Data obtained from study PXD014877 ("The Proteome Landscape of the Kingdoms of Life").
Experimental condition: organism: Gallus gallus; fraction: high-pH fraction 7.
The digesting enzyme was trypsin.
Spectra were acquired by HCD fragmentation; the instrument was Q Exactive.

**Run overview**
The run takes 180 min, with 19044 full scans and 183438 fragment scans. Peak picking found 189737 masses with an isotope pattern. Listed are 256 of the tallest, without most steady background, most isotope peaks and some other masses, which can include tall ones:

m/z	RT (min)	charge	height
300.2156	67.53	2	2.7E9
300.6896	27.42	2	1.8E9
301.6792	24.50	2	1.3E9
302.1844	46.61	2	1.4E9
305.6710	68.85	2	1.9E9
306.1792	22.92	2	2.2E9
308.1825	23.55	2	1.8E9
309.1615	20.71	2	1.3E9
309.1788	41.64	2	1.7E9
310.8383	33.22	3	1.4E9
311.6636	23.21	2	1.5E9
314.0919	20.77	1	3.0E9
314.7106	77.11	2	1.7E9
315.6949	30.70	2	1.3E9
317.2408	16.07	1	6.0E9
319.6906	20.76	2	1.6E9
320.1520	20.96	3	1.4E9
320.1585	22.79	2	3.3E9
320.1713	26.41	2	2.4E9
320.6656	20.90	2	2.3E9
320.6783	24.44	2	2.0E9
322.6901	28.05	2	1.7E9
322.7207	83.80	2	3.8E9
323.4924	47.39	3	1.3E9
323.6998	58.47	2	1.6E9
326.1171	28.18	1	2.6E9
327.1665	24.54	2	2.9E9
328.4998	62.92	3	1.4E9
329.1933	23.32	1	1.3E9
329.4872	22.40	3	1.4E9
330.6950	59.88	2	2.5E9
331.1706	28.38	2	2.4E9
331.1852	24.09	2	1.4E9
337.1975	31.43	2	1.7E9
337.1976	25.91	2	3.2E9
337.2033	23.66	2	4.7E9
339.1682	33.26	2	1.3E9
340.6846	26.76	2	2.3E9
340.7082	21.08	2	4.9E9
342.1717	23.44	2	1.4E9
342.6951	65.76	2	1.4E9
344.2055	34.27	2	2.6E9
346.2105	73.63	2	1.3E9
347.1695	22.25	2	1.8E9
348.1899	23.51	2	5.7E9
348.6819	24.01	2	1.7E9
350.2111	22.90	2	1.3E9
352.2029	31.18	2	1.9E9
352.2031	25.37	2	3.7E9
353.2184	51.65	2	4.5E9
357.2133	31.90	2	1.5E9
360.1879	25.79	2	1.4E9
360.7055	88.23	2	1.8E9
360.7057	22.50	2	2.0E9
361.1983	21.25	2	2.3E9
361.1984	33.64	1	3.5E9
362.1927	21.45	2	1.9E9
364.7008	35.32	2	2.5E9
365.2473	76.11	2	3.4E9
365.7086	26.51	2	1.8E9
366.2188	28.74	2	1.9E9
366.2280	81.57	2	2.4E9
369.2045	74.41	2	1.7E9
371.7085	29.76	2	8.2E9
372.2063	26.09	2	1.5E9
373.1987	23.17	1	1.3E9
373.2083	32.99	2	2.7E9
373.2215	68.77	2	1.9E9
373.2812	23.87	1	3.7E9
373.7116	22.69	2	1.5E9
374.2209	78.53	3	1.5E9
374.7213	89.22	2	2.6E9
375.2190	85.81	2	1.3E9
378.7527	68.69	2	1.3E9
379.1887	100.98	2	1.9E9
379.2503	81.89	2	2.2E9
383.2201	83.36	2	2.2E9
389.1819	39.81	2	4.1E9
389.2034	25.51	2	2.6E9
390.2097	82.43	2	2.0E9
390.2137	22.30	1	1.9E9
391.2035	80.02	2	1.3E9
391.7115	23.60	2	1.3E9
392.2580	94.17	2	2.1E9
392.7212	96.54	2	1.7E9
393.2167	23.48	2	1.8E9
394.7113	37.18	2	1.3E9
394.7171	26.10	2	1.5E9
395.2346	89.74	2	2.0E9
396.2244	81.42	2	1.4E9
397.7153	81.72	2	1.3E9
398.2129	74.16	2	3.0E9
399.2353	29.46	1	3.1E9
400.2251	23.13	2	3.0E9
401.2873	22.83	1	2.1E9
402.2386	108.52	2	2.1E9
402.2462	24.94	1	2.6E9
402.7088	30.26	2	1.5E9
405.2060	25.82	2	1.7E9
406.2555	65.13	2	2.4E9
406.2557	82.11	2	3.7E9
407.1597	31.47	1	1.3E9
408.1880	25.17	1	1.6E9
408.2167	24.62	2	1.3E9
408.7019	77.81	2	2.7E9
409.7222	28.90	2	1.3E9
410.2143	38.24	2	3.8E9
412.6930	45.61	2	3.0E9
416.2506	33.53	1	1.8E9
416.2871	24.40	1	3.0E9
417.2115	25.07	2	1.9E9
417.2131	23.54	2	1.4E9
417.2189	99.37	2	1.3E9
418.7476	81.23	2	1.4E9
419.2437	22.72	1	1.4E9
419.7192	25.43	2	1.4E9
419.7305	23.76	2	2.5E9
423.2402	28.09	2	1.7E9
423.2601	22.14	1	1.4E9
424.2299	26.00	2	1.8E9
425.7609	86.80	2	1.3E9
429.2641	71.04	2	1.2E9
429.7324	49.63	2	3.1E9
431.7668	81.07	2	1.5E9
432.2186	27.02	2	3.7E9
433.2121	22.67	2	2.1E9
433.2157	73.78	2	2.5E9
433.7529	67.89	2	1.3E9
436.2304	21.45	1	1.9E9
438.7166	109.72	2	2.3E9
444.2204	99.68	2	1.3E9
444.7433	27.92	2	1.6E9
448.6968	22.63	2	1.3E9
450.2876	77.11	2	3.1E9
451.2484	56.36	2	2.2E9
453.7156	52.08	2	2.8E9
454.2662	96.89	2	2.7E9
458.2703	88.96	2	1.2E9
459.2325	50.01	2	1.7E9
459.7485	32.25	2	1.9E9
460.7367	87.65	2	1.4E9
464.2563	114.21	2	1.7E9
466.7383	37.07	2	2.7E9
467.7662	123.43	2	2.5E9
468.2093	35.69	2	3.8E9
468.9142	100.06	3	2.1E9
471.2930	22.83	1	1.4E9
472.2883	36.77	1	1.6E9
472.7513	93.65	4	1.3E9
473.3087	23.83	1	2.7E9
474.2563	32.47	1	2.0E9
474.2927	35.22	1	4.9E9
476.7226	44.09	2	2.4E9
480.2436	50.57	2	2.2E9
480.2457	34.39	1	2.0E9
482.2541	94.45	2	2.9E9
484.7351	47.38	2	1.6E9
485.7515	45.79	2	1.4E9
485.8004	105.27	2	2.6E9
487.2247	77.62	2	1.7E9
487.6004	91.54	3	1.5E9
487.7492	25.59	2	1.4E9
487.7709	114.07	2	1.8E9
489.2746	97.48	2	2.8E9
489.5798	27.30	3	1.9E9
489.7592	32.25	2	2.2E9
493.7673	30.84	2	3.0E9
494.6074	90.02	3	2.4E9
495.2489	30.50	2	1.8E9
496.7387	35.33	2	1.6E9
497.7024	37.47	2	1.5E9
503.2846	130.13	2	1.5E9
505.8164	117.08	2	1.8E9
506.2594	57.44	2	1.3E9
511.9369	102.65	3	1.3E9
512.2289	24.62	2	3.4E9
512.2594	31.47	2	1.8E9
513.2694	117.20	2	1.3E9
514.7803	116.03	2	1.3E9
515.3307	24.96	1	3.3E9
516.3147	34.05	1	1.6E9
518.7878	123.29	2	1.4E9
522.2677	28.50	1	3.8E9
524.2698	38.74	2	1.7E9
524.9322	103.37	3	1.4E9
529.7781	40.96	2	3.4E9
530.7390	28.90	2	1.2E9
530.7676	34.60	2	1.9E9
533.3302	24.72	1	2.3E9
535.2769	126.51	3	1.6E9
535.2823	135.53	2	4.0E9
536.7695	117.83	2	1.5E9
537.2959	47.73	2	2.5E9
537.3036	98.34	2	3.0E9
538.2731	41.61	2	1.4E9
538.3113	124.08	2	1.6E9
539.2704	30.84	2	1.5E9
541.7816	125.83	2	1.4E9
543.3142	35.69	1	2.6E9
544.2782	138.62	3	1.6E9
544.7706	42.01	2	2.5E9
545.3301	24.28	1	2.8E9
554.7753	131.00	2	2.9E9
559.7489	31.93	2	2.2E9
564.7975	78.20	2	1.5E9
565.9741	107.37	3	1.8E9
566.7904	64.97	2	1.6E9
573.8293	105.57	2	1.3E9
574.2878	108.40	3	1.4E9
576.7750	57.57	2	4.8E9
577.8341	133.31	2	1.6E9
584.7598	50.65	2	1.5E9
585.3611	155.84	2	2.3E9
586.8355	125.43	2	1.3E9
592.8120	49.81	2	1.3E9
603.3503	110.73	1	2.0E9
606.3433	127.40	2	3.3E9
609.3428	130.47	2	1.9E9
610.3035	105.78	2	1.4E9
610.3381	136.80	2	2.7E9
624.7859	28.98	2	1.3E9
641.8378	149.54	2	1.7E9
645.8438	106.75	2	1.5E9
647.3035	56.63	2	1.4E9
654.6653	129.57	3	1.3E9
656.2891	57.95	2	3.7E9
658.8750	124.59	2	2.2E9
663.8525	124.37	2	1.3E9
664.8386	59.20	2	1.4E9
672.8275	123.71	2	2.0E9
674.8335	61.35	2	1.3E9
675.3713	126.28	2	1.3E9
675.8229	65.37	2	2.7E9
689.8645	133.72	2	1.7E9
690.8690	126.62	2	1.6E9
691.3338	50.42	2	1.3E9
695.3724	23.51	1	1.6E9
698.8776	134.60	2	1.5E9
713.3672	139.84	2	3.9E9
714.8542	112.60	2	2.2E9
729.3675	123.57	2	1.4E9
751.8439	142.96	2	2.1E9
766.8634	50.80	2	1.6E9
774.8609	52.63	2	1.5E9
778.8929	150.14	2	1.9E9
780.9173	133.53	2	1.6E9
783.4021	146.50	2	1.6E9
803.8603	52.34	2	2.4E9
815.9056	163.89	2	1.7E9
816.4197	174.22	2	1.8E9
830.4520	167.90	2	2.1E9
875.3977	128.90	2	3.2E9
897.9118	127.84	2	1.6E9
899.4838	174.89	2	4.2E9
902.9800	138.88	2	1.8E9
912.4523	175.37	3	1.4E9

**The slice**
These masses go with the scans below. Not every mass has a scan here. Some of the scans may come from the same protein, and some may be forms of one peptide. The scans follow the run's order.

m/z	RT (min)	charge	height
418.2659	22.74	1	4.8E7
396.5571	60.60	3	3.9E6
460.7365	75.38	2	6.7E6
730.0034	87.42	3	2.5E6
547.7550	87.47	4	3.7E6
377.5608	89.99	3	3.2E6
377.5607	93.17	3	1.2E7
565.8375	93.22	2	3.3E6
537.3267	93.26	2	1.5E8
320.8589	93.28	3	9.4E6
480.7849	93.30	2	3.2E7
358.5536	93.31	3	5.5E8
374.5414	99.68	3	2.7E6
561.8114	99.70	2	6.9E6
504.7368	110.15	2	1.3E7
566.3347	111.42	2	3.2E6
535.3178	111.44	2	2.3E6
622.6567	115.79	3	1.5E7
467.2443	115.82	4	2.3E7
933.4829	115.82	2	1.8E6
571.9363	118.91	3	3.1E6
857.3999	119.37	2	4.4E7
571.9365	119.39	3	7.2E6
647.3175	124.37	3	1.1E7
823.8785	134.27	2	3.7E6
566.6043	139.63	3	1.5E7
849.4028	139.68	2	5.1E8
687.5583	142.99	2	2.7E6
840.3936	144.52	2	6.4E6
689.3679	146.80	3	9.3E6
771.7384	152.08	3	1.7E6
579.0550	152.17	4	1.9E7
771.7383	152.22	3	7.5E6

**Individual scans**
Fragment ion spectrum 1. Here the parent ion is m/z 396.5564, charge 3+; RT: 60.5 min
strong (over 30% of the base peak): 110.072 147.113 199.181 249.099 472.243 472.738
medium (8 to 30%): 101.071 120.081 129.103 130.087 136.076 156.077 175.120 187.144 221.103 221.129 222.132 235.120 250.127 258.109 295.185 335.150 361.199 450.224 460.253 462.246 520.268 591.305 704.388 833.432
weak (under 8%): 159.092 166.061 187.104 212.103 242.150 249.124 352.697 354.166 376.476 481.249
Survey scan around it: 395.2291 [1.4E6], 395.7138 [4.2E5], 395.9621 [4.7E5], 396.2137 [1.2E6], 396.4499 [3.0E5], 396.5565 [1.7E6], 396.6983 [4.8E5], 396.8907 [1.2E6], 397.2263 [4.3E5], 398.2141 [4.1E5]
Annotated peaks: {"imm(Q)": 101.071, "y1": 175.120, "a2": 199.181, "y2": 335.150, "y5(2+)": 352.697, "y7-H2O(2+)": 472.243, "y7-NH3(2+)": 472.738, "y7(2+)": 481.249, "y3": 520.268, "y4": 591.305, "y5": 704.388, "y6": 833.432}
Possible peptides:
- LIQELAK(cam)C(cam)R | highly likely

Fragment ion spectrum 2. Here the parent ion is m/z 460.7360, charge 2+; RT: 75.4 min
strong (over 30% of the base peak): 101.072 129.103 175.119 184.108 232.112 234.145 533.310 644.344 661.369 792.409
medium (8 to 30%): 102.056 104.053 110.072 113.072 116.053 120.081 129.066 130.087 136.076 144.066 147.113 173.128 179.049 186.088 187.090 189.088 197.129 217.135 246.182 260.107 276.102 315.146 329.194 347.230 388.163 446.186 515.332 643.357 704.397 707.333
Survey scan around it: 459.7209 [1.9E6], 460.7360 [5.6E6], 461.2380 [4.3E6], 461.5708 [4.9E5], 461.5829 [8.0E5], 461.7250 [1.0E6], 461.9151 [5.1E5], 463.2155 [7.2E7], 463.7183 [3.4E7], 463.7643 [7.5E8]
Annotated peaks: {"a1": 101.072, "imm(M)": 104.053, "b1": 129.066, "y1-H2O": 129.103, "y1-NH3": 130.087, "y1": 147.113, "a2": 232.112, "y2": 234.145, "b2": 260.107, "internal-QW": 315.146, "y3": 347.230, "b3": 388.163, "internal-MQW": 446.186, "y4": 533.310, "y5-H2O": 643.357, "y5-NH3": 644.344, "y5": 661.369, "y6": 792.409}
Possible peptides:
- (cam)-AMQWISK | highly likely

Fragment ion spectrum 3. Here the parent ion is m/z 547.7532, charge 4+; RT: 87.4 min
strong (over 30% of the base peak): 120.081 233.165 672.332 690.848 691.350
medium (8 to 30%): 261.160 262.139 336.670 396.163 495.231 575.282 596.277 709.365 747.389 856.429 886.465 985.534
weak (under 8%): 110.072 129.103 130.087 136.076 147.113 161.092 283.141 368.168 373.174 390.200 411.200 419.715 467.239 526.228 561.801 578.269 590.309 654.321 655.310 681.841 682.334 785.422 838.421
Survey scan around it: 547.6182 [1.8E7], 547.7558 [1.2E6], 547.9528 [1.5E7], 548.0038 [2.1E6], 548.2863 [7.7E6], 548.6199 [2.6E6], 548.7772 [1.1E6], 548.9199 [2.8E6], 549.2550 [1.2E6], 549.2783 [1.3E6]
Annotated peaks: {"imm(H)": 110.072, "y1-H2O": 129.103, "y1-NH3": 130.087, "imm(Y)": 136.076, "y1": 147.113, "a2": 161.092}
Possible peptides:
- TSYDVSDSGQLEHVAMHSPK | about even

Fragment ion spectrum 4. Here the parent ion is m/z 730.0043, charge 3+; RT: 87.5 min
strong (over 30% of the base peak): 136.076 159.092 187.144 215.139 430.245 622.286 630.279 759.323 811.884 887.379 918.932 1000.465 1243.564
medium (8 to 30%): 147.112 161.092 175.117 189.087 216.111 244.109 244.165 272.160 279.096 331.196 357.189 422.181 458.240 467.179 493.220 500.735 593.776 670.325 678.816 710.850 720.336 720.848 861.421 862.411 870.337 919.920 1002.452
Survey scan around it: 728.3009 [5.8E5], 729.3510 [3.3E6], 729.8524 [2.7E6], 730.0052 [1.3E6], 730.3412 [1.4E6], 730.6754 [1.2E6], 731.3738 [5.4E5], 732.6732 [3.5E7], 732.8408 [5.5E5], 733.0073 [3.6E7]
Annotated peaks: {"imm(Y)": 136.076, "y1": 147.112, "a2": 161.092, "b2": 189.087, "y2": 244.165, "y3": 331.196, "b4": 467.179, "y6": 670.325, "y13(2+)": 710.850, "y15(2+)": 811.884, "y16(2+)": 861.421, "y17(2+)": 918.932, "y18(2+)": 1000.465}
Possible peptides:
- TSYDVSDSGQLEHVAMHSPK | highly likely

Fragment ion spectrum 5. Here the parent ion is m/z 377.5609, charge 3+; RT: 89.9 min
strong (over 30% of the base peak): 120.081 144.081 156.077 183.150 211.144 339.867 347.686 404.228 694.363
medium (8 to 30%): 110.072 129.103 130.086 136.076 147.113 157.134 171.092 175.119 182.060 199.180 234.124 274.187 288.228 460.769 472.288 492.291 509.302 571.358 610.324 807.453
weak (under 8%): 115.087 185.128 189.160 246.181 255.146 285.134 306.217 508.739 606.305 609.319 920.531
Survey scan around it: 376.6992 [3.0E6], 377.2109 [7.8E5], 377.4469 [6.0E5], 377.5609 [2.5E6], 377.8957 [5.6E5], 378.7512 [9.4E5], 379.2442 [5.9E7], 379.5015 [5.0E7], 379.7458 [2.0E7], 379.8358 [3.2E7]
Annotated peaks: {"imm(H)": 110.072, "y1": 175.119, "a2": 183.150, "b2": 211.144, "y2": 274.187, "b3-H2O": 306.217, "y8(3+)": 339.867, "y5(2+)": 347.686, "y6(2+)": 404.228, "y7(2+)": 460.769, "y5": 694.363, "y6": 807.453, "y7": 920.531}
Possible peptides:
- LPLLPH(cam)EVR | about even
- LPLLPHE(cam)VR | less likely
These differ only in where the modification sits.

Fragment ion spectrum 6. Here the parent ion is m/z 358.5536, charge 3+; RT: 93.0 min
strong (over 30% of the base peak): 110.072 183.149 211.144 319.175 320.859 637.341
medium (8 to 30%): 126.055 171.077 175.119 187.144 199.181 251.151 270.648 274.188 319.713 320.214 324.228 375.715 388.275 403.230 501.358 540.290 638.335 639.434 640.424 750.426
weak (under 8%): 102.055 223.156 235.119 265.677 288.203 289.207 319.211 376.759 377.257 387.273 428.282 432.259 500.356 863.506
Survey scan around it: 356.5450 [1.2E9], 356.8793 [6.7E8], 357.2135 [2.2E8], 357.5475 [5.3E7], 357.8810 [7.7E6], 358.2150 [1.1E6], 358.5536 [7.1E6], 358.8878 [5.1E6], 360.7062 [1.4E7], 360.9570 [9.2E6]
Annotated peaks: {"imm(E)": 102.055, "imm(H)": 110.072, "y1": 175.119, "a2": 183.149, "b2": 211.144, "internal-PH": 235.119, "y4(2+)": 270.648, "y2": 274.188, "y5(2+)": 319.175, "y8(3+)": 320.859, "b3": 324.228, "y6(2+)": 375.715, "y3": 403.230, "y7(2+)": 432.259, "y4": 540.290, "y5": 637.341, "y6": 750.426, "y7": 863.506}
Possible peptides:
- LPLLPHEVR | almost certain

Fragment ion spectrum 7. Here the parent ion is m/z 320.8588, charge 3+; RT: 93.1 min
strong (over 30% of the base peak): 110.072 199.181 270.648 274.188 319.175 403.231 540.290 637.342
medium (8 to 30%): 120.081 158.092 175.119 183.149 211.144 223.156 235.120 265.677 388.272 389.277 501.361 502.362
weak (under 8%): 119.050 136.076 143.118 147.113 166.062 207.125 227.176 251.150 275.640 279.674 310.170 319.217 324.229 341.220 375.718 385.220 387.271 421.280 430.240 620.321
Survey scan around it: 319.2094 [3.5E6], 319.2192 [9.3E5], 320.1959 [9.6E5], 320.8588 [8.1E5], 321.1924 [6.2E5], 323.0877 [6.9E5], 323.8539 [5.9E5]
Relative to scan 6, the neutral mass is about 113.08 Da lighter. The two peak together, so the shorter may have broken off the longer in the ion source. Recurring here: that scan's y1, y2, y3, y4, y4(2+), y5, y5(2+) and y6(2+). Shifted by that mass: scan 6's b3 to 211.144 (b2 here).
Annotated peaks: {"imm(H)": 110.072, "y1-NH3": 158.092, "y1": 175.119, "a2": 183.149, "internal-LL-CO": 199.181, "internal-PH-CO": 207.125, "b2": 211.144, "internal-LL": 227.176, "internal-PH": 235.120, "y4(2+)": 270.648, "y2": 274.188, "b5(2+)": 279.674, "y5-H2O(2+)": 310.170, "y5(2+)": 319.175, "b3": 324.229, "y6(2+)": 375.718, "y3-H2O": 385.220, "y3": 403.231, "b4": 421.280, "y4": 540.290, "y5-NH3": 620.321, "y5": 637.342}
Possible peptides:
- PLLPHEVR | almost certain

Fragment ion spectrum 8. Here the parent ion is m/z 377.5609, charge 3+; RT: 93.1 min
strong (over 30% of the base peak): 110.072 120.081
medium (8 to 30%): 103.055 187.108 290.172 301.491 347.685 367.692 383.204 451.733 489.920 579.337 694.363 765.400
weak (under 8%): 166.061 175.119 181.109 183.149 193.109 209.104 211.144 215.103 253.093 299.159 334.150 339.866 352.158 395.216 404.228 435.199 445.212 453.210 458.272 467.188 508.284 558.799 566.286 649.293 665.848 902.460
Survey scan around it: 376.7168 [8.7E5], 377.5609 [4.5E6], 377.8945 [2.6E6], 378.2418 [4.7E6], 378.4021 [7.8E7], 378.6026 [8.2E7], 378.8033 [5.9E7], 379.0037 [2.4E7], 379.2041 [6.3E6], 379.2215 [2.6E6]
Against scan 6, the neutral mass is about 57.02 Da heavier. The peaks in common include that scan's b2 and y1. Shifted by that mass, divided by the ion's charge: that scan's y4(2+) to 299.159, y5 to 694.363, y5(2+) to 347.685, y6(2+) to 404.228, y8(3+) to 339.866.
Annotated peaks: {"imm(H)": 110.072, "y1": 175.119, "a2": 183.149, "b2": 211.144, "y4(2+)": 299.159, "y8(3+)": 339.866, "y5(2+)": 347.685, "y6(2+)": 404.228, "y5": 694.363}
Possible peptides:
- LPLLPH(cam)EVR | about even
- LPLLPHE(cam)VR | less likely
These differ only in where the modification sits.

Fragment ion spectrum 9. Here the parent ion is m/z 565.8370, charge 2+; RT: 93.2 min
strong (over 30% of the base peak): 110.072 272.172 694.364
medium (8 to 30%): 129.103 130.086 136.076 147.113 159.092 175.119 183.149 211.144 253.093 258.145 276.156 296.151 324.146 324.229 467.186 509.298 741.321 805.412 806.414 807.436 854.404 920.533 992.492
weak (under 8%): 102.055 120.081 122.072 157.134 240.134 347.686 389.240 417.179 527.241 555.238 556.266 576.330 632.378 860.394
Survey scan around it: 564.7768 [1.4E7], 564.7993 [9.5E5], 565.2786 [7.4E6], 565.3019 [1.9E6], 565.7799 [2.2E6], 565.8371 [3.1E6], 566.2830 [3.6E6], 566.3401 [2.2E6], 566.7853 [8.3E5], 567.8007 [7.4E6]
Against scan 6, the neutral mass is about 57.02 Da heavier. Shared peaks include that scan's b2, b3 and y1. Moved by the same mass, divided by the ion's charge: scan 6's y5 to 694.364, y5(2+) to 347.686, y7 to 920.533.
Annotated peaks: {"imm(E)": 102.055, "imm(H)": 110.072, "y1": 175.119, "a2": 183.149, "b2": 211.144, "b3": 324.229, "y5(2+)": 347.686, "y8(2+)": 509.298, "y5": 694.364, "y7": 920.533}
Possible peptides:
- LPLLPH(cam)EVR | about even
- LPLLPHE(cam)VR | less likely
These differ only in where the modification sits.

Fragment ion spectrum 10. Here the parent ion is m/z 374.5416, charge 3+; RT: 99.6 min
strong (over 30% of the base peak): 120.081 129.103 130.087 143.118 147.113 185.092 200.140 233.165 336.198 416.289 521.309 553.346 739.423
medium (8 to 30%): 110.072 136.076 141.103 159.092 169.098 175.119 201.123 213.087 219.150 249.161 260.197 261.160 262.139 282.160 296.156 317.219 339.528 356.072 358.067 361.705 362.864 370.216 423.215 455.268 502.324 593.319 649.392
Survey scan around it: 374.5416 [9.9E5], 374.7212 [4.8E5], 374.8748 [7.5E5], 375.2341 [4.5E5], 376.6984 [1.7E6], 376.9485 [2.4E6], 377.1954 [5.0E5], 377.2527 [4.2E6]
Annotated peaks: {"imm(H)": 110.072, "y1-H2O": 129.103, "y1-NH3": 130.087, "internal-PA-CO": 141.103, "y1": 147.113, "imm(W)": 159.092, "internal-PA": 169.098, "a2": 185.092, "b2": 213.087, "y2": 260.197, "y3": 317.219, "y9(3+)": 336.198, "y6-NH3(2+)": 361.705, "y6(2+)": 370.216, "y4": 416.289, "internal-VWH": 423.215, "y8(2+)": 455.268, "y5": 553.346, "y6": 739.423}
Possible peptides:
- DPAVWHVGLK | almost certain

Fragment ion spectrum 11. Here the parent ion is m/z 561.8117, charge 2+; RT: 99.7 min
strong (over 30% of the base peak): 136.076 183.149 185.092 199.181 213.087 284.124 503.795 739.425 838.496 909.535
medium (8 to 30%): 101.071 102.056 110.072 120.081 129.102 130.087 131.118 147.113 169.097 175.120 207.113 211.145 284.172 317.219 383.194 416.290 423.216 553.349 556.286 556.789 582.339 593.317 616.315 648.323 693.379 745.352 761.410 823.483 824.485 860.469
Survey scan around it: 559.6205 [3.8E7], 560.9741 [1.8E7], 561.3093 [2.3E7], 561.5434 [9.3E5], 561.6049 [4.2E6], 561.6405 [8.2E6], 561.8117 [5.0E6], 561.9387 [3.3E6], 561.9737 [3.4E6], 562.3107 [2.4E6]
Annotated peaks: {"imm(H)": 110.072, "y1-H2O": 129.102, "y1-NH3": 130.087, "y1": 147.113, "internal-PA": 169.097, "a2": 185.092, "b2": 213.087, "b3": 284.124, "y3": 317.219, "b4": 383.194, "y4": 416.290, "internal-VWH": 423.216, "y9(2+)": 503.795, "y5": 553.349, "y6": 739.425, "y7": 838.496, "y8": 909.535}
Possible peptides:
- DPAVWHVGLK picked at isotope +1 | almost certain

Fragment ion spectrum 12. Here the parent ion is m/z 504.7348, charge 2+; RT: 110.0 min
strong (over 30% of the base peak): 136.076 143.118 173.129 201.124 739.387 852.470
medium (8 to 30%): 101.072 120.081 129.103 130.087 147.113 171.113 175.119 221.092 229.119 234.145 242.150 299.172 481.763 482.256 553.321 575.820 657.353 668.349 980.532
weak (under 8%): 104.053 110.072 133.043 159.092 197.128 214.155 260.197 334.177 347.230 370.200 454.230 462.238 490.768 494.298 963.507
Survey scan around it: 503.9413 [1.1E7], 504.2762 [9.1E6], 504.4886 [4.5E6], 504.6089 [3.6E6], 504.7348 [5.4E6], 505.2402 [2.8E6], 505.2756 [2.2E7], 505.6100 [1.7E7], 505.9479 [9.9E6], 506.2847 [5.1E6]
Annotated peaks: {"y1-H2O": 129.103, "y1-NH3": 130.087, "a1": 133.043, "y1": 147.113, "imm(W)": 159.092, "y2": 260.197}
Possible peptides:
- C(cam)TDWWLK | about even
- SGEC(cam)IDISK | less likely
More than one sequence is compatible with the scan.

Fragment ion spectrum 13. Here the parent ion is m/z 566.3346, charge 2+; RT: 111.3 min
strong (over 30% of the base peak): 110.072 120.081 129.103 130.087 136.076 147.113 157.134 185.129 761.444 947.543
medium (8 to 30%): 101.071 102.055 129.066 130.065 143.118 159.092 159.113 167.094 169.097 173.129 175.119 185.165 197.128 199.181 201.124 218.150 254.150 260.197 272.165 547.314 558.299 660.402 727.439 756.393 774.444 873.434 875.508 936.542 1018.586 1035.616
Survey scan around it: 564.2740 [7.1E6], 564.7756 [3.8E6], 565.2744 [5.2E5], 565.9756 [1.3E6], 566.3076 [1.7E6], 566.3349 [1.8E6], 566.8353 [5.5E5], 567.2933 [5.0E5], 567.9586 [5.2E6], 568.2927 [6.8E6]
Annotated peaks: {"imm(E)": 102.055, "y1-H2O": 129.103, "y1-NH3": 130.087, "y1": 147.113, "a2": 157.134, "b2": 185.129, "y2-NH3": 201.124, "y2": 218.150, "b3-H2O": 254.150, "b3": 272.165, "y5": 547.314, "y6": 660.402, "y7": 761.444, "y9": 947.543, "y10": 1018.586}
Possible peptides:
- LASVTLSLEAK | almost certain

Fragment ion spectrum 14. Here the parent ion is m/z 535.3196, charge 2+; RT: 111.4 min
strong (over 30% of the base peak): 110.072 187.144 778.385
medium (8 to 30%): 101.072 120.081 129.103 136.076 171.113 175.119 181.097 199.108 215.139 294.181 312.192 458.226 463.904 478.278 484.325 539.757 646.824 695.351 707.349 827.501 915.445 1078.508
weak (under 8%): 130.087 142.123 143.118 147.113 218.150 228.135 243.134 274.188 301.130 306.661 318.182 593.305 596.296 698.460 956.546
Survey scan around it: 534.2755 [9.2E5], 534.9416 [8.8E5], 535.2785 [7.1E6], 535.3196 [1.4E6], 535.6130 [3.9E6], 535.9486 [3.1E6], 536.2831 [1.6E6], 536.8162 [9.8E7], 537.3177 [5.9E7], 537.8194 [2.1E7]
Annotated peaks: {"y1": 175.119, "a2": 215.139, "b2": 243.134, "y4": 484.325, "y6": 698.460, "y7": 827.501, "y8": 956.546}
Possible peptides:
- LEETLPVIR | highly likely

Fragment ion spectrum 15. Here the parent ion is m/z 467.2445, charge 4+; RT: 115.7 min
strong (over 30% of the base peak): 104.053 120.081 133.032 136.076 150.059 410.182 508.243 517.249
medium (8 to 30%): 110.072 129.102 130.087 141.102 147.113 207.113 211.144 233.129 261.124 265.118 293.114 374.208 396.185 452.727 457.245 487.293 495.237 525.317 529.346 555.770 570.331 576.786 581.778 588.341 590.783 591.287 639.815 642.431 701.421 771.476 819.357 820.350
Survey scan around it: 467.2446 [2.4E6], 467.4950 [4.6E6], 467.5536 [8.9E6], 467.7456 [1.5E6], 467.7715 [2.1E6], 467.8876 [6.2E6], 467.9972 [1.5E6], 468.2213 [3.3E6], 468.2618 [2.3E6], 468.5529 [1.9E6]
Annotated peaks: {"imm(H)": 110.072, "imm(F)": 120.081, "y1-H2O": 129.102, "y1-NH3": 130.087, "imm(Y)": 136.076, "y1": 147.113, "b2": 211.144, "b3": 374.208, "b4": 487.293, "y4": 525.317, "y9(2+)": 555.770, "b5-H2O": 570.331, "b5": 588.341, "y10(2+)": 591.287, "y11(2+)": 639.815}
Possible peptides:
- LPYLTPADADFHHLQK | almost certain

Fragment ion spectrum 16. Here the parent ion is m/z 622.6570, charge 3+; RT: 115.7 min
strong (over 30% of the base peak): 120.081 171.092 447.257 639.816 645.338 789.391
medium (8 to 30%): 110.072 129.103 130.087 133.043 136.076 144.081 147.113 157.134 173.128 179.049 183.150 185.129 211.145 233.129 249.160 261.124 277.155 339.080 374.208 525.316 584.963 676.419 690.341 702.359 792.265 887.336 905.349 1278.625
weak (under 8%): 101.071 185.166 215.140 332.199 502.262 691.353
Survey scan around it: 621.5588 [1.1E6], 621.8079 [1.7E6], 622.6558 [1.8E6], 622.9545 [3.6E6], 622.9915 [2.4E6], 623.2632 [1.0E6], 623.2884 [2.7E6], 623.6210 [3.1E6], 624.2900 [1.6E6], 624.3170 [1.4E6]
Same neutral mass as scan 15, in a different charge state and at about the same time. The peaks in common include scan 15's b2, b3, y1, y4 and y11(2+).
Annotated peaks: {"imm(Q)": 101.071, "imm(H)": 110.072, "imm(F)": 120.081, "y1-H2O": 129.103, "y1-NH3": 130.087, "imm(Y)": 136.076, "y1": 147.113, "a2": 183.150, "b2": 211.145, "b3": 374.208, "y4": 525.316, "y15(3+)": 584.963, "y11(2+)": 639.816, "y12(2+)": 690.341, "y11": 1278.625}
Possible peptides:
- LPYLTPADADFHHLQK | highly likely

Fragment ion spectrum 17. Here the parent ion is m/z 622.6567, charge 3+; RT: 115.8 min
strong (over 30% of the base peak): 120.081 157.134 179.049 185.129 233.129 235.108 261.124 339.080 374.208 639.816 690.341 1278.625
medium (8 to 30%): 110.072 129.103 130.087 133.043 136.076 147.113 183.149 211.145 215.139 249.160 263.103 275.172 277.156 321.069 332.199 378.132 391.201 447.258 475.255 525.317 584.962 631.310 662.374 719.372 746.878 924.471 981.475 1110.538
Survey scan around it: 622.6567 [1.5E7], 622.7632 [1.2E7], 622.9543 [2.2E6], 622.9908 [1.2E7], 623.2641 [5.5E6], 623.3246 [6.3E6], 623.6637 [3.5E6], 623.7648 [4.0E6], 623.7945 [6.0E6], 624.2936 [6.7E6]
The same neutral mass as scan 15, in a different charge state and at about the same time. Recurring here: that scan's b2, b3, y1, y4 and y11(2+).
Annotated peaks: {"imm(H)": 110.072, "imm(F)": 120.081, "y1-H2O": 129.103, "y1-NH3": 130.087, "imm(Y)": 136.076, "y1": 147.113, "a2": 183.149, "b2": 211.145, "internal-LT": 215.139, "internal-PY-CO": 233.129, "internal-YL-CO": 249.160, "internal-PY": 261.124, "y2": 275.172, "internal-YL": 277.156, "b3": 374.208, "internal-PYLT": 475.255, "y4": 525.317, "y15(3+)": 584.962, "y11(2+)": 639.816, "y5": 662.374, "y12(2+)": 690.341, "y13(2+)": 746.878, "y7": 924.471, "y9": 1110.538, "y11": 1278.625}
Possible peptides:
- LPYLTPADADFHHLQK | almost certain
Likely co-fragmented peptide: DFDFSQLPM(ox)K [z=2] - b2 263.103, b3 378.132, y3 391.201, y6 719.372, y8 981.475

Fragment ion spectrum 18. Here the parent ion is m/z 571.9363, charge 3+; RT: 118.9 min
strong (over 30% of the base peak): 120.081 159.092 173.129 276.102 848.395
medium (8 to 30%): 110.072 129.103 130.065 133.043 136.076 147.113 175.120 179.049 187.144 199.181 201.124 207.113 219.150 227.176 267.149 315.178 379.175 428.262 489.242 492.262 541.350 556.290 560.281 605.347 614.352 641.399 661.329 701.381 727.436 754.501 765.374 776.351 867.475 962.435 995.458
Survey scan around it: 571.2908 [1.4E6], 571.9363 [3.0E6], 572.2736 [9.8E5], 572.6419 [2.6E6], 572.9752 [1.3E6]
Annotated peaks: {"imm(F)": 120.081, "imm(C(cam))": 133.043, "y1": 175.120, "a2": 219.150, "y3-CH4SO": 315.178, "y3": 379.175, "y4-CH4SO": 428.262, "y4": 492.262, "y5-CH4SO": 541.350, "y5": 605.347, "y6-CH4SO": 701.381, "y6": 765.374}
Possible peptides:
- VFANTDDSVC(cam)LLGM(ox)R | highly likely

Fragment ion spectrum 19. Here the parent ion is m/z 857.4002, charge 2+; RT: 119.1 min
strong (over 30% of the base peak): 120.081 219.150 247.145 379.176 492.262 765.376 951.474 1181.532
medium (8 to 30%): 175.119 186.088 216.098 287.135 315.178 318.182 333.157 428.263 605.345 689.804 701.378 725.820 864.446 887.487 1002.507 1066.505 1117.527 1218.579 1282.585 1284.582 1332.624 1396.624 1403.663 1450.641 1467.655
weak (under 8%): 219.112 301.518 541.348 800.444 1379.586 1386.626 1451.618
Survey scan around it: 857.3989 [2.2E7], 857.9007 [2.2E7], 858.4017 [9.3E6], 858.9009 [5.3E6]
The same neutral mass as scan 18, at another charge and at about the same time. Recurring here: that scan's y1, y3, y4, y5 and y6.
Annotated peaks: {"imm(F)": 120.081, "y1": 175.119, "internal-AN": 186.088, "internal-NT": 216.098, "internal-FA": 219.112, "a2": 219.150, "b2": 247.145, "internal-ANT": 287.135, "y3-CH4SO": 315.178, "b3": 318.182, "internal-FAN": 333.157, "y3": 379.176, "y4-CH4SO": 428.263, "y4": 492.262, "y5-CH4SO": 541.348, "y5": 605.345, "y12-H2O(2+)": 689.804, "y6-CH4SO": 701.378, "y13-NH3(2+)": 725.820, "y6": 765.376, "y7-CH4SO": 800.444, "y7": 864.446, "y8": 951.474, "y9-CH4SO": 1002.507, "y9": 1066.505, "y10-CH4SO": 1117.527, "y10": 1181.532, "y11-CH4SO": 1218.579, "y11": 1282.585, "y12-CH4SO": 1332.624, "y12-NH3": 1379.586, "y12": 1396.624, "y13-CH4SO": 1403.663, "y13-NH3": 1450.641, "y13": 1467.655}
Possible peptides:
- VFANTDDSVC(cam)LLGM(ox)R | almost certain

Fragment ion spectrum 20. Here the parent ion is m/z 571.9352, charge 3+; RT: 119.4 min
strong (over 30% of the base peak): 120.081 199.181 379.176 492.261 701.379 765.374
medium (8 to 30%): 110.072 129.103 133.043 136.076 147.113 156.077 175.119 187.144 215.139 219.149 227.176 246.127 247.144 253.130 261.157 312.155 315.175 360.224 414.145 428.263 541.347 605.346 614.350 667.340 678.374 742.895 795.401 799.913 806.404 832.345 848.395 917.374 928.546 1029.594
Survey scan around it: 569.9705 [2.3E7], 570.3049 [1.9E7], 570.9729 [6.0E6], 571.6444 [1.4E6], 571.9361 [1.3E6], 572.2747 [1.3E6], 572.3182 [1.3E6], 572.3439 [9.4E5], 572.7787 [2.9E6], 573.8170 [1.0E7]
Same neutral mass as scan 19, at another charge and at about the same time. The peaks in common include scan 19's b2, y1, y3, y4, y5 and y6.
Annotated peaks: {"imm(F)": 120.081, "imm(C(cam))": 133.043, "y1": 175.119, "a2": 219.149, "b2": 247.144, "y3-CH4SO": 315.175, "y3": 379.176, "y4-CH4SO": 428.263, "y4": 492.261, "y5-CH4SO": 541.347, "y5": 605.346, "y6-CH4SO": 701.379, "y6": 765.374, "b8-H2O": 832.345}
Possible peptides:
- VFANTDDSVC(cam)LLGM(ox)R | highly likely

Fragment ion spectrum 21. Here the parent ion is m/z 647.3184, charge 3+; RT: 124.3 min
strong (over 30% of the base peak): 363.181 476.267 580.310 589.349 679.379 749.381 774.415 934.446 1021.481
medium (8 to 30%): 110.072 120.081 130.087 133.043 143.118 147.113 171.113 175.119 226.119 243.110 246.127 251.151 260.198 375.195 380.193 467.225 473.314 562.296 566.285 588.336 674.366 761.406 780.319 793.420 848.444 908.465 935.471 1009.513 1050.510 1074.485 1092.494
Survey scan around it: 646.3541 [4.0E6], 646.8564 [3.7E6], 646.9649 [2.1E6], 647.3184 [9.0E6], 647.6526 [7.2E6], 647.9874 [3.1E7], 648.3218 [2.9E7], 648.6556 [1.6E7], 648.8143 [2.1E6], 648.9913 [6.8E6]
Annotated peaks: {"imm(F)": 120.081, "imm(C(cam))": 133.043, "y1": 175.119, "b2-NH3": 226.119, "y3": 363.181, "y6(2+)": 375.195, "y4": 476.267, "y5": 589.349, "b6": 674.366, "y6": 749.381, "y7": 848.444, "y8": 935.471, "y9": 1050.510, "b10-H2O": 1074.485, "b10": 1092.494}
Possible peptides:
- GK(cam)VFANTDDSVC(cam)LLGMR | more likely than not

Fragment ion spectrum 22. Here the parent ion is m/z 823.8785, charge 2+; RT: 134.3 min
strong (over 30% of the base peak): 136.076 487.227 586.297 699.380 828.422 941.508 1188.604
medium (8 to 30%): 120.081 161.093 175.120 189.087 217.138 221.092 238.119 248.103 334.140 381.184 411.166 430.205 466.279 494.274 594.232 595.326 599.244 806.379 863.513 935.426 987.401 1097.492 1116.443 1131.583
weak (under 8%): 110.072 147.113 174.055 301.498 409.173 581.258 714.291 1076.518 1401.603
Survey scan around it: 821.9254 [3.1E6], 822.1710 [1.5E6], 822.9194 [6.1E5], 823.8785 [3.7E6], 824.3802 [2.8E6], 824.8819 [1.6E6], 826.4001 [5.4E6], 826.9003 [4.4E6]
Annotated peaks: {"y1": 175.120, "b6": 599.244, "y6": 806.379, "y7": 935.426}
Possible peptides:
- GQNANNLELEEMER | about even

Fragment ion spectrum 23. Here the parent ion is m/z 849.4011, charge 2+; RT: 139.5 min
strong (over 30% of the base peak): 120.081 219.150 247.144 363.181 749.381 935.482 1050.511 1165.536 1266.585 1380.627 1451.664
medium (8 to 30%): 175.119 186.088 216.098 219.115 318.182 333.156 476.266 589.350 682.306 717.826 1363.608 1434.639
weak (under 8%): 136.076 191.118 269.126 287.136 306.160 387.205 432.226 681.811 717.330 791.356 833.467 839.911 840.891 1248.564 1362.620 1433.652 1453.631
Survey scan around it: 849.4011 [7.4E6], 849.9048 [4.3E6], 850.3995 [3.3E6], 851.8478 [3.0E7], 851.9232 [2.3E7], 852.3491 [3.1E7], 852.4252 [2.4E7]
Relative to scan 20, this peptide measures about 16.00 Da lighter. Shared peaks include scan 20's b2 and y1. Moved by the same mass: scan 20's y3 to 363.181, y4 to 476.266, y5 to 589.350, y6 to 749.381.
Annotated peaks: {"imm(F)": 120.081, "y1": 175.119, "internal-AN": 186.088, "internal-FA-CO": 191.118, "internal-NT": 216.098, "internal-FA": 219.115, "a2": 219.150, "b2": 247.144, "internal-ANT-H2O": 269.126, "internal-ANT": 287.136, "y2": 306.160, "b3": 318.182, "internal-FAN": 333.156, "y3": 363.181, "internal-C(cam)LL": 387.205, "b4": 432.226, "y4": 476.266, "y5": 589.350, "y12-H2O(2+)": 681.811, "y12-NH3(2+)": 682.306, "y13-H2O(2+)": 717.330, "y13-NH3(2+)": 717.826, "y6": 749.381, "y14-NH3(2+)": 791.356, "precursor-NH3(2+)": 840.891, "y8": 935.482, "y9": 1050.511, "y10": 1165.536, "y11-H2O": 1248.564, "y11": 1266.585, "y12-H2O": 1362.620, "y12-NH3": 1363.608, "y12": 1380.627, "y13-H2O": 1433.652, "y13-NH3": 1434.639, "y13": 1451.664}
Possible peptides:
- VFANTDDSVC(cam)LLGMR | almost certain

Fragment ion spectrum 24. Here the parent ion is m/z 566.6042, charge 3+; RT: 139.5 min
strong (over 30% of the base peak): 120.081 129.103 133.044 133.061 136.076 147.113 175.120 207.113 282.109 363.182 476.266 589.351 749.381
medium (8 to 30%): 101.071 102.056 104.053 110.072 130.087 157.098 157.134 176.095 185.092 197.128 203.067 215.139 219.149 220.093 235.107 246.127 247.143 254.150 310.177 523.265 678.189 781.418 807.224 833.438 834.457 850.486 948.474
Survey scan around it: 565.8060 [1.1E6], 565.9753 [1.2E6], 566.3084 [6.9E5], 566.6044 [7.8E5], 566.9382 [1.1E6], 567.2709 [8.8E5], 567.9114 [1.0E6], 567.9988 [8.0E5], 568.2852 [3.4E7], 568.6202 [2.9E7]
The same neutral mass as scan 23, at another charge and at about the same time. Recurring here: that scan's b2, y1, y3, y4, y5 and y6.
Annotated peaks: {"imm(M)": 104.053, "imm(F)": 120.081, "imm(C(cam))": 133.044, "y1": 175.120, "a2": 219.149, "b2": 247.143, "y3": 363.182, "y4": 476.266, "y5": 589.351, "y6": 749.381}
Possible peptides:
- VFANTDDSVC(cam)LLGMR | highly likely

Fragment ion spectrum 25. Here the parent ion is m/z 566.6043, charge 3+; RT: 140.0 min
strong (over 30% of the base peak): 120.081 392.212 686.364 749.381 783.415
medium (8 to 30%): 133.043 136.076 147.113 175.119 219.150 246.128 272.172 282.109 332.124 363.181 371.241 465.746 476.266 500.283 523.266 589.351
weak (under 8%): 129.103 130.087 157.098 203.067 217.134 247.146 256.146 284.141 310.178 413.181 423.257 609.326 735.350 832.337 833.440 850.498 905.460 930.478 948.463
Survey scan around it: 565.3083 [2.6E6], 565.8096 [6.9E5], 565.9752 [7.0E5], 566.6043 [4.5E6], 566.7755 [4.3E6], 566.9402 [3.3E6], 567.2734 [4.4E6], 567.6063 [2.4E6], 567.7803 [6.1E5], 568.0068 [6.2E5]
The same precursor as scan 24. Recurring here: scan 24's b2, y1, y3, y4, y5 and y6.
Annotated peaks: {"imm(F)": 120.081, "imm(C(cam))": 133.043, "y1": 175.119, "a2": 219.150, "b2": 247.146, "y3": 363.181, "y4": 476.266, "y5": 589.351, "y6": 749.381}
Possible peptides:
- VFANTDDSVC(cam)LLGMR | highly likely

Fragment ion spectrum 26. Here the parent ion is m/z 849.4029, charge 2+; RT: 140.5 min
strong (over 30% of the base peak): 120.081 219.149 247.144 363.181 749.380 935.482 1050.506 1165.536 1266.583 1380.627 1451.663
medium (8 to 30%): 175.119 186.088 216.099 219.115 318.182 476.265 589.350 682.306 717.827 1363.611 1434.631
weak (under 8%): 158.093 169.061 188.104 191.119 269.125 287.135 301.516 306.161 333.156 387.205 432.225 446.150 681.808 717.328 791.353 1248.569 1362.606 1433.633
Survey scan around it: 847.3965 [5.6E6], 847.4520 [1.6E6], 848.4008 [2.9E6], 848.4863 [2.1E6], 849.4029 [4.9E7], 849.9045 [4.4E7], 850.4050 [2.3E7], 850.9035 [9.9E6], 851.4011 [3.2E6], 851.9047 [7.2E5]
The same neutral mass as scan 25, in a different charge state and at about the same time. Recurring here: scan 25's b2, y1, y3, y4, y5 and y6.
Annotated peaks: {"imm(F)": 120.081, "y1-NH3": 158.093, "y1": 175.119, "internal-AN": 186.088, "internal-NT-CO": 188.104, "internal-FA-CO": 191.119, "internal-NT": 216.099, "internal-FA": 219.115, "a2": 219.149, "b2": 247.144, "internal-ANT-H2O": 269.125, "internal-ANT": 287.135, "y2": 306.161, "b3": 318.182, "internal-FAN": 333.156, "y3": 363.181, "internal-C(cam)LL": 387.205, "b4": 432.225, "internal-NTDD": 446.150, "y4": 476.265, "y5": 589.350, "y12-H2O(2+)": 681.808, "y12-NH3(2+)": 682.306, "y13-H2O(2+)": 717.328, "y13-NH3(2+)": 717.827, "y6": 749.380, "y14-NH3(2+)": 791.353, "y8": 935.482, "y9": 1050.506, "y10": 1165.536, "y11-H2O": 1248.569, "y11": 1266.583, "y12-H2O": 1362.606, "y12-NH3": 1363.611, "y12": 1380.627, "y13-NH3": 1434.631, "y13": 1451.663}
Possible peptides:
- VFANTDDSVC(cam)LLGMR | almost certain

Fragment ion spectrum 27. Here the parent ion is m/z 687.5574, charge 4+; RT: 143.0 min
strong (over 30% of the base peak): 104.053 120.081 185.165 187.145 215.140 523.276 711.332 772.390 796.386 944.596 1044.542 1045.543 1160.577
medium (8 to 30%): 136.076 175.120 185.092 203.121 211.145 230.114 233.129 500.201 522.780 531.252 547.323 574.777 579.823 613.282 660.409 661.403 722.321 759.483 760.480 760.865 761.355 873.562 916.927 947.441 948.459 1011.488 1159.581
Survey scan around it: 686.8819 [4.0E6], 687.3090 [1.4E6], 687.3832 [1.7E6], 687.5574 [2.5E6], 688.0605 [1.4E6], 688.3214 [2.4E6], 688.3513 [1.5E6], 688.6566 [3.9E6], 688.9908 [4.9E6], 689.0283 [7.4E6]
Annotated peaks: {"imm(M)": 104.053, "imm(F)": 120.081, "imm(Y)": 136.076, "y1": 175.120, "a2": 230.114, "y9(2+)": 574.777, "y11(2+)": 711.332, "b6": 722.321, "y12(2+)": 760.865, "y13(2+)": 796.386, "y16(2+)": 947.441, "y8": 1011.488}
Possible peptides:
- QEPYFGMGNMAVSWHHDENLVER picked at isotope +1 | more likely than not

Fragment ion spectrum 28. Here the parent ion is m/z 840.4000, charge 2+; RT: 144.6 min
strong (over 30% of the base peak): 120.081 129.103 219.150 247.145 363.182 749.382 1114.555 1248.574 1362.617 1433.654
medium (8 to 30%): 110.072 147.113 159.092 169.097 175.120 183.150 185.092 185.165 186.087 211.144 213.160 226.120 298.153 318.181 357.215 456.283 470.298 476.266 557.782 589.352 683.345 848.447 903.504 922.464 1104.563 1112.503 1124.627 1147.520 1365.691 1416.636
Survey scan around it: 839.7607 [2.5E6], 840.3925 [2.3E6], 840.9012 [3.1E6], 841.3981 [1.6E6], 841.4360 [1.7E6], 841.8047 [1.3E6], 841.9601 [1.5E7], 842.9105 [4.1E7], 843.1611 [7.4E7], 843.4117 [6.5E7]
Annotated peaks: {"imm(F)": 120.081, "y1": 175.120, "internal-AN": 186.087, "a2": 219.150, "b2": 247.145, "b3": 318.181, "y3": 363.182, "y4": 476.266, "y5": 589.352, "y6": 749.382, "y7": 848.447, "y10": 1147.520, "y11": 1248.574, "y12": 1362.617, "y13-NH3": 1416.636, "y13": 1433.654}
Possible peptides:
- VFANTD(-h2o)DSVC(cam)LLGMR | less likely
- VFANTDD(-h2o)SVC(cam)LLGMR | less likely
- VFANTDDS(-h2o)VC(cam)LLGMR | less likely
These differ only in where the modification sits.

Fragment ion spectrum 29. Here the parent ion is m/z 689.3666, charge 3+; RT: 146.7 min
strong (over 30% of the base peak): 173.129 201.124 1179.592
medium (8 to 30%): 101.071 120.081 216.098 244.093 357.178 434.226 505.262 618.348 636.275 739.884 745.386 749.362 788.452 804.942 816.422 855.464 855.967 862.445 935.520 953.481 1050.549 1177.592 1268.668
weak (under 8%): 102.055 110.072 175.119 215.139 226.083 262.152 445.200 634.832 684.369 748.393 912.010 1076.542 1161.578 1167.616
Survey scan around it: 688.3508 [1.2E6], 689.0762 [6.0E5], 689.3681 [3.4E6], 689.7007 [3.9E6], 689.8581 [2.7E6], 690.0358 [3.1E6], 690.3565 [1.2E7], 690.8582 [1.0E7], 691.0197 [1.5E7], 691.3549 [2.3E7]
Annotated peaks: {"imm(Q)": 101.071, "imm(E)": 102.055, "imm(H)": 110.072, "y1": 175.119, "a2": 216.098, "b2-H2O": 226.083, "b2": 244.093, "b3": 357.178, "y11(2+)": 634.832, "y12(2+)": 684.369, "y13-NH3(2+)": 739.884, "y6": 745.386, "y13(2+)": 748.393, "y14(2+)": 804.942, "y7": 816.422, "y15(2+)": 855.464, "y15(2+)+i": 855.967, "y16(2+)": 912.010, "y8": 953.481, "y10": 1167.616, "y11": 1268.668}
Possible peptides:
- NELTLQVTTLHAALEQER | almost certain

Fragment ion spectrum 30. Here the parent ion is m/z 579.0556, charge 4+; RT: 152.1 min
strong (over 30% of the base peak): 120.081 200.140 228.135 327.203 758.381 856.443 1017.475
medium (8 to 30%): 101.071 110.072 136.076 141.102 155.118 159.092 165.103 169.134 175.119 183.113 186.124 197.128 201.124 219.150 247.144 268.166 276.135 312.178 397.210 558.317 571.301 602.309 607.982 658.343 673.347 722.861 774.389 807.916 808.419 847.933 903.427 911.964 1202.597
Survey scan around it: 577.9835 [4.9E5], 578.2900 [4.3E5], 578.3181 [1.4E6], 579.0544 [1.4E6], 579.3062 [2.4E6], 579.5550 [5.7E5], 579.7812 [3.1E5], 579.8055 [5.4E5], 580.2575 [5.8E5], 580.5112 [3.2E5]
Annotated peaks: {"imm(Q)": 101.071, "imm(H)": 110.072, "imm(F)": 120.081, "internal-PV-CO": 169.134, "y1": 175.119, "internal-PV": 197.128, "a2": 200.140, "internal-VF-CO": 219.150, "b2": 228.135, "internal-VF": 247.144, "internal-PVA": 268.166, "internal-FQ": 276.135, "y2": 312.178, "b3": 327.203, "internal-PVAE": 397.210, "y4": 558.317, "y14(3+)": 571.301, "y10(2+)": 658.343, "y5": 673.347, "y11(2+)": 722.861, "y12(2+)": 758.381, "y6": 774.389, "y13(2+)": 807.916, "y13(2+)+i": 808.419, "y14-NH3(2+)": 847.933, "y14(2+)": 856.443, "y7": 903.427, "y15-NH3(2+)": 911.964, "y8": 1017.475, "y9": 1202.597}
Possible peptides:
- NLVFQPVAELK(cam)NETDFVHR | highly likely

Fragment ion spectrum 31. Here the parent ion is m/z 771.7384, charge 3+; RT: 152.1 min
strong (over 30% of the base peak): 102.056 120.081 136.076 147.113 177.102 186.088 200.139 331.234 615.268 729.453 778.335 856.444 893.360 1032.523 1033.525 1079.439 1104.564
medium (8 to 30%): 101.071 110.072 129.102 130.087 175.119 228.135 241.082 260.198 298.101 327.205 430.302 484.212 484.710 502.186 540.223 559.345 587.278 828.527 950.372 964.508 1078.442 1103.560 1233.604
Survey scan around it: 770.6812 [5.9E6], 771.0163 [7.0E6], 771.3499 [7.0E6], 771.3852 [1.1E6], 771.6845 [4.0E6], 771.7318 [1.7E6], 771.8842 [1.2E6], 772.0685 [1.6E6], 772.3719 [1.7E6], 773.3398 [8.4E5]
Annotated peaks: {"imm(Q)": 101.071, "imm(E)": 102.056, "imm(H)": 110.072, "imm(F)": 120.081, "y1": 175.119, "a2": 200.139, "b2": 228.135, "b3": 327.205, "y14(2+)": 856.444}
Possible peptides:
- NLVFQPVAELK(cam)NETDFVHR | less likely
- NLVFQPVAELKNETDFVH(cam)R | less likely
These differ only in where the modification sits.

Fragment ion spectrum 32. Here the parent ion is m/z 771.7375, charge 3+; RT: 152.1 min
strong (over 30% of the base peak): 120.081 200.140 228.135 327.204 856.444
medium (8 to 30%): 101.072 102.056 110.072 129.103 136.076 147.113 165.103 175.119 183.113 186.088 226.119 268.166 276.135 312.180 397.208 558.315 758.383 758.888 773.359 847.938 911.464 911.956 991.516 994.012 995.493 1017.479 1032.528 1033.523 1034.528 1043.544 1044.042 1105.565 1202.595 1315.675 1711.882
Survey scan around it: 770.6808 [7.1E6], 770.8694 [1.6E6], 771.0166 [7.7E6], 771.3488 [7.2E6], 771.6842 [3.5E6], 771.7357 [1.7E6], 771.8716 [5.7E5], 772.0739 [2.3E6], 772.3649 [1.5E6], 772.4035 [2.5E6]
Same neutral mass as scan 30, in a different charge state and at about the same time. The peaks in common include that scan's b3, y1, y2, y4, y8, y9, y12(2+) and y14(2+).
Annotated peaks: {"imm(Q)": 101.072, "imm(E)": 102.056, "imm(H)": 110.072, "imm(F)": 120.081, "y1": 175.119, "a2": 200.140, "internal-QP": 226.119, "b2": 228.135, "internal-PVA": 268.166, "internal-FQ": 276.135, "y2": 312.180, "b3": 327.204, "internal-PVAE": 397.208, "y4": 558.315, "y12(2+)": 758.383, "y12(2+)+i": 758.888, "y14-NH3(2+)": 847.938, "y14(2+)": 856.444, "y15-H2O(2+)": 911.464, "y15-NH3(2+)": 911.956, "y16(2+)": 994.012, "y8": 1017.479, "y17-H2O(2+)": 1034.528, "y17(2+)": 1043.544, "y17(2+)+i": 1044.042, "y9": 1202.595, "y10": 1315.675, "y14": 1711.882}
Possible peptides:
- NLVFQPVAELK(cam)NETDFVHR | highly likely

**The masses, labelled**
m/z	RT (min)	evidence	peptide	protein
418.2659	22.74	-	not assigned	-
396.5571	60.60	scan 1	LIQELAK(cam)C(cam)R	get3
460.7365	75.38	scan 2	(cam)-AMQWISK	PFKP
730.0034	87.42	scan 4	TSYDVSDSGQLEHVAMHSPK	PFKP
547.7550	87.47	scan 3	TSYDVSDSGQLEHVAMHSPK (uncertain)	PFKP, if the peptide is right
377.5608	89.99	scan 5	LPLLPH(cam)EVR (uncertain)	get3, if the peptide is right
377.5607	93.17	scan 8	LPLLPH(cam)EVR (uncertain)	get3, if the peptide is right
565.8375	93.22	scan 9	LPLLPH(cam)EVR (uncertain)	get3, if the peptide is right
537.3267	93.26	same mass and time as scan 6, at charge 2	LPLLPHEVR	get3
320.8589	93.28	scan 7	PLLPHEVR	get3
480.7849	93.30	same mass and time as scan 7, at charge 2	PLLPHEVR	get3
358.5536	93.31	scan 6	LPLLPHEVR	get3
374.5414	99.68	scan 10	DPAVWHVGLK	FTO
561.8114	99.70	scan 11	DPAVWHVGLK picked at isotope +1	FTO
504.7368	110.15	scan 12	C(cam)TDWWLK (only a guess)	FTO, if the peptide is right
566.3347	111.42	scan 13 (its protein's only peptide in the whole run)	LASVTLSLEAK	OTUD7B (rests on one peptide)
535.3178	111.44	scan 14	LEETLPVIR	get3
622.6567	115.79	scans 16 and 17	LPYLTPADADFHHLQK	FTO
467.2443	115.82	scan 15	LPYLTPADADFHHLQK	FTO
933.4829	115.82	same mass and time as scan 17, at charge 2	LPYLTPADADFHHLQK	FTO
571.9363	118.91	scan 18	VFANTDDSVC(cam)LLGM(ox)R	PFKP
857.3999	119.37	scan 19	VFANTDDSVC(cam)LLGM(ox)R	PFKP
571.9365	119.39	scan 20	VFANTDDSVC(cam)LLGM(ox)R	PFKP
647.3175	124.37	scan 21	GK(cam)VFANTDDSVC(cam)LLGMR (uncertain)	PFKP, if the peptide is right
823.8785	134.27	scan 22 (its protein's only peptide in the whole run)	GQNANNLELEEMER (uncertain)	HERPUD2, if the peptide is right (rests on one peptide)
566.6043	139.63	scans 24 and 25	VFANTDDSVC(cam)LLGMR	PFKP
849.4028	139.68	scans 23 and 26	VFANTDDSVC(cam)LLGMR	PFKP
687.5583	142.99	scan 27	QEPYFGMGNMAVSWHHDENLVER picked at isotope +1 (uncertain)	FTO, if the peptide is right
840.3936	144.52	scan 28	VFANTD(-h2o)DSVC(cam)LLGMR (site uncertain)	PFKP
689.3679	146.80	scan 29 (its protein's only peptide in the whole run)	NELTLQVTTLHAALEQER	GKAP1 (rests on one peptide)
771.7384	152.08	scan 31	NLVFQPVAELK(cam)NETDFVHR (only a guess)	PFKP, if the peptide is right
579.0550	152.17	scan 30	NLVFQPVAELK(cam)NETDFVHR	PFKP
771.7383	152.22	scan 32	NLVFQPVAELK(cam)NETDFVHR	PFKP

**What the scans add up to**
- Scans 1, 6, 7 and 14: 4 peptides of ATPase GET3 (get3, Q6IQE5, Danio rerio). These scans cover residues 216-224, 255-263 and 312-320 of its 341 residues. Scans 5, 8 and 9 may belong here too.
- Scans 2, 4, 18, 19, 20, 23, 24, 25, 26, 28, 30 and 32: 4 peptides of ATP-dependent 6-phosphofructokinase (PFKP, A0A8V0XHN0). These scans cover residues 735-741, 752-766, 769-787 and 809-828 of its 835 residues. Scans 3, 21 and 31 may belong here too.
- Scans 10, 11, 15, 16 and 17: 2 peptides of Alpha-ketoglutarate-dependent dioxygenase FTO (FTO, A0A8V0ZIK2). These scans cover residues 139-154 and 385-394 of its 620 residues. Scans 12 and 27 may belong here too.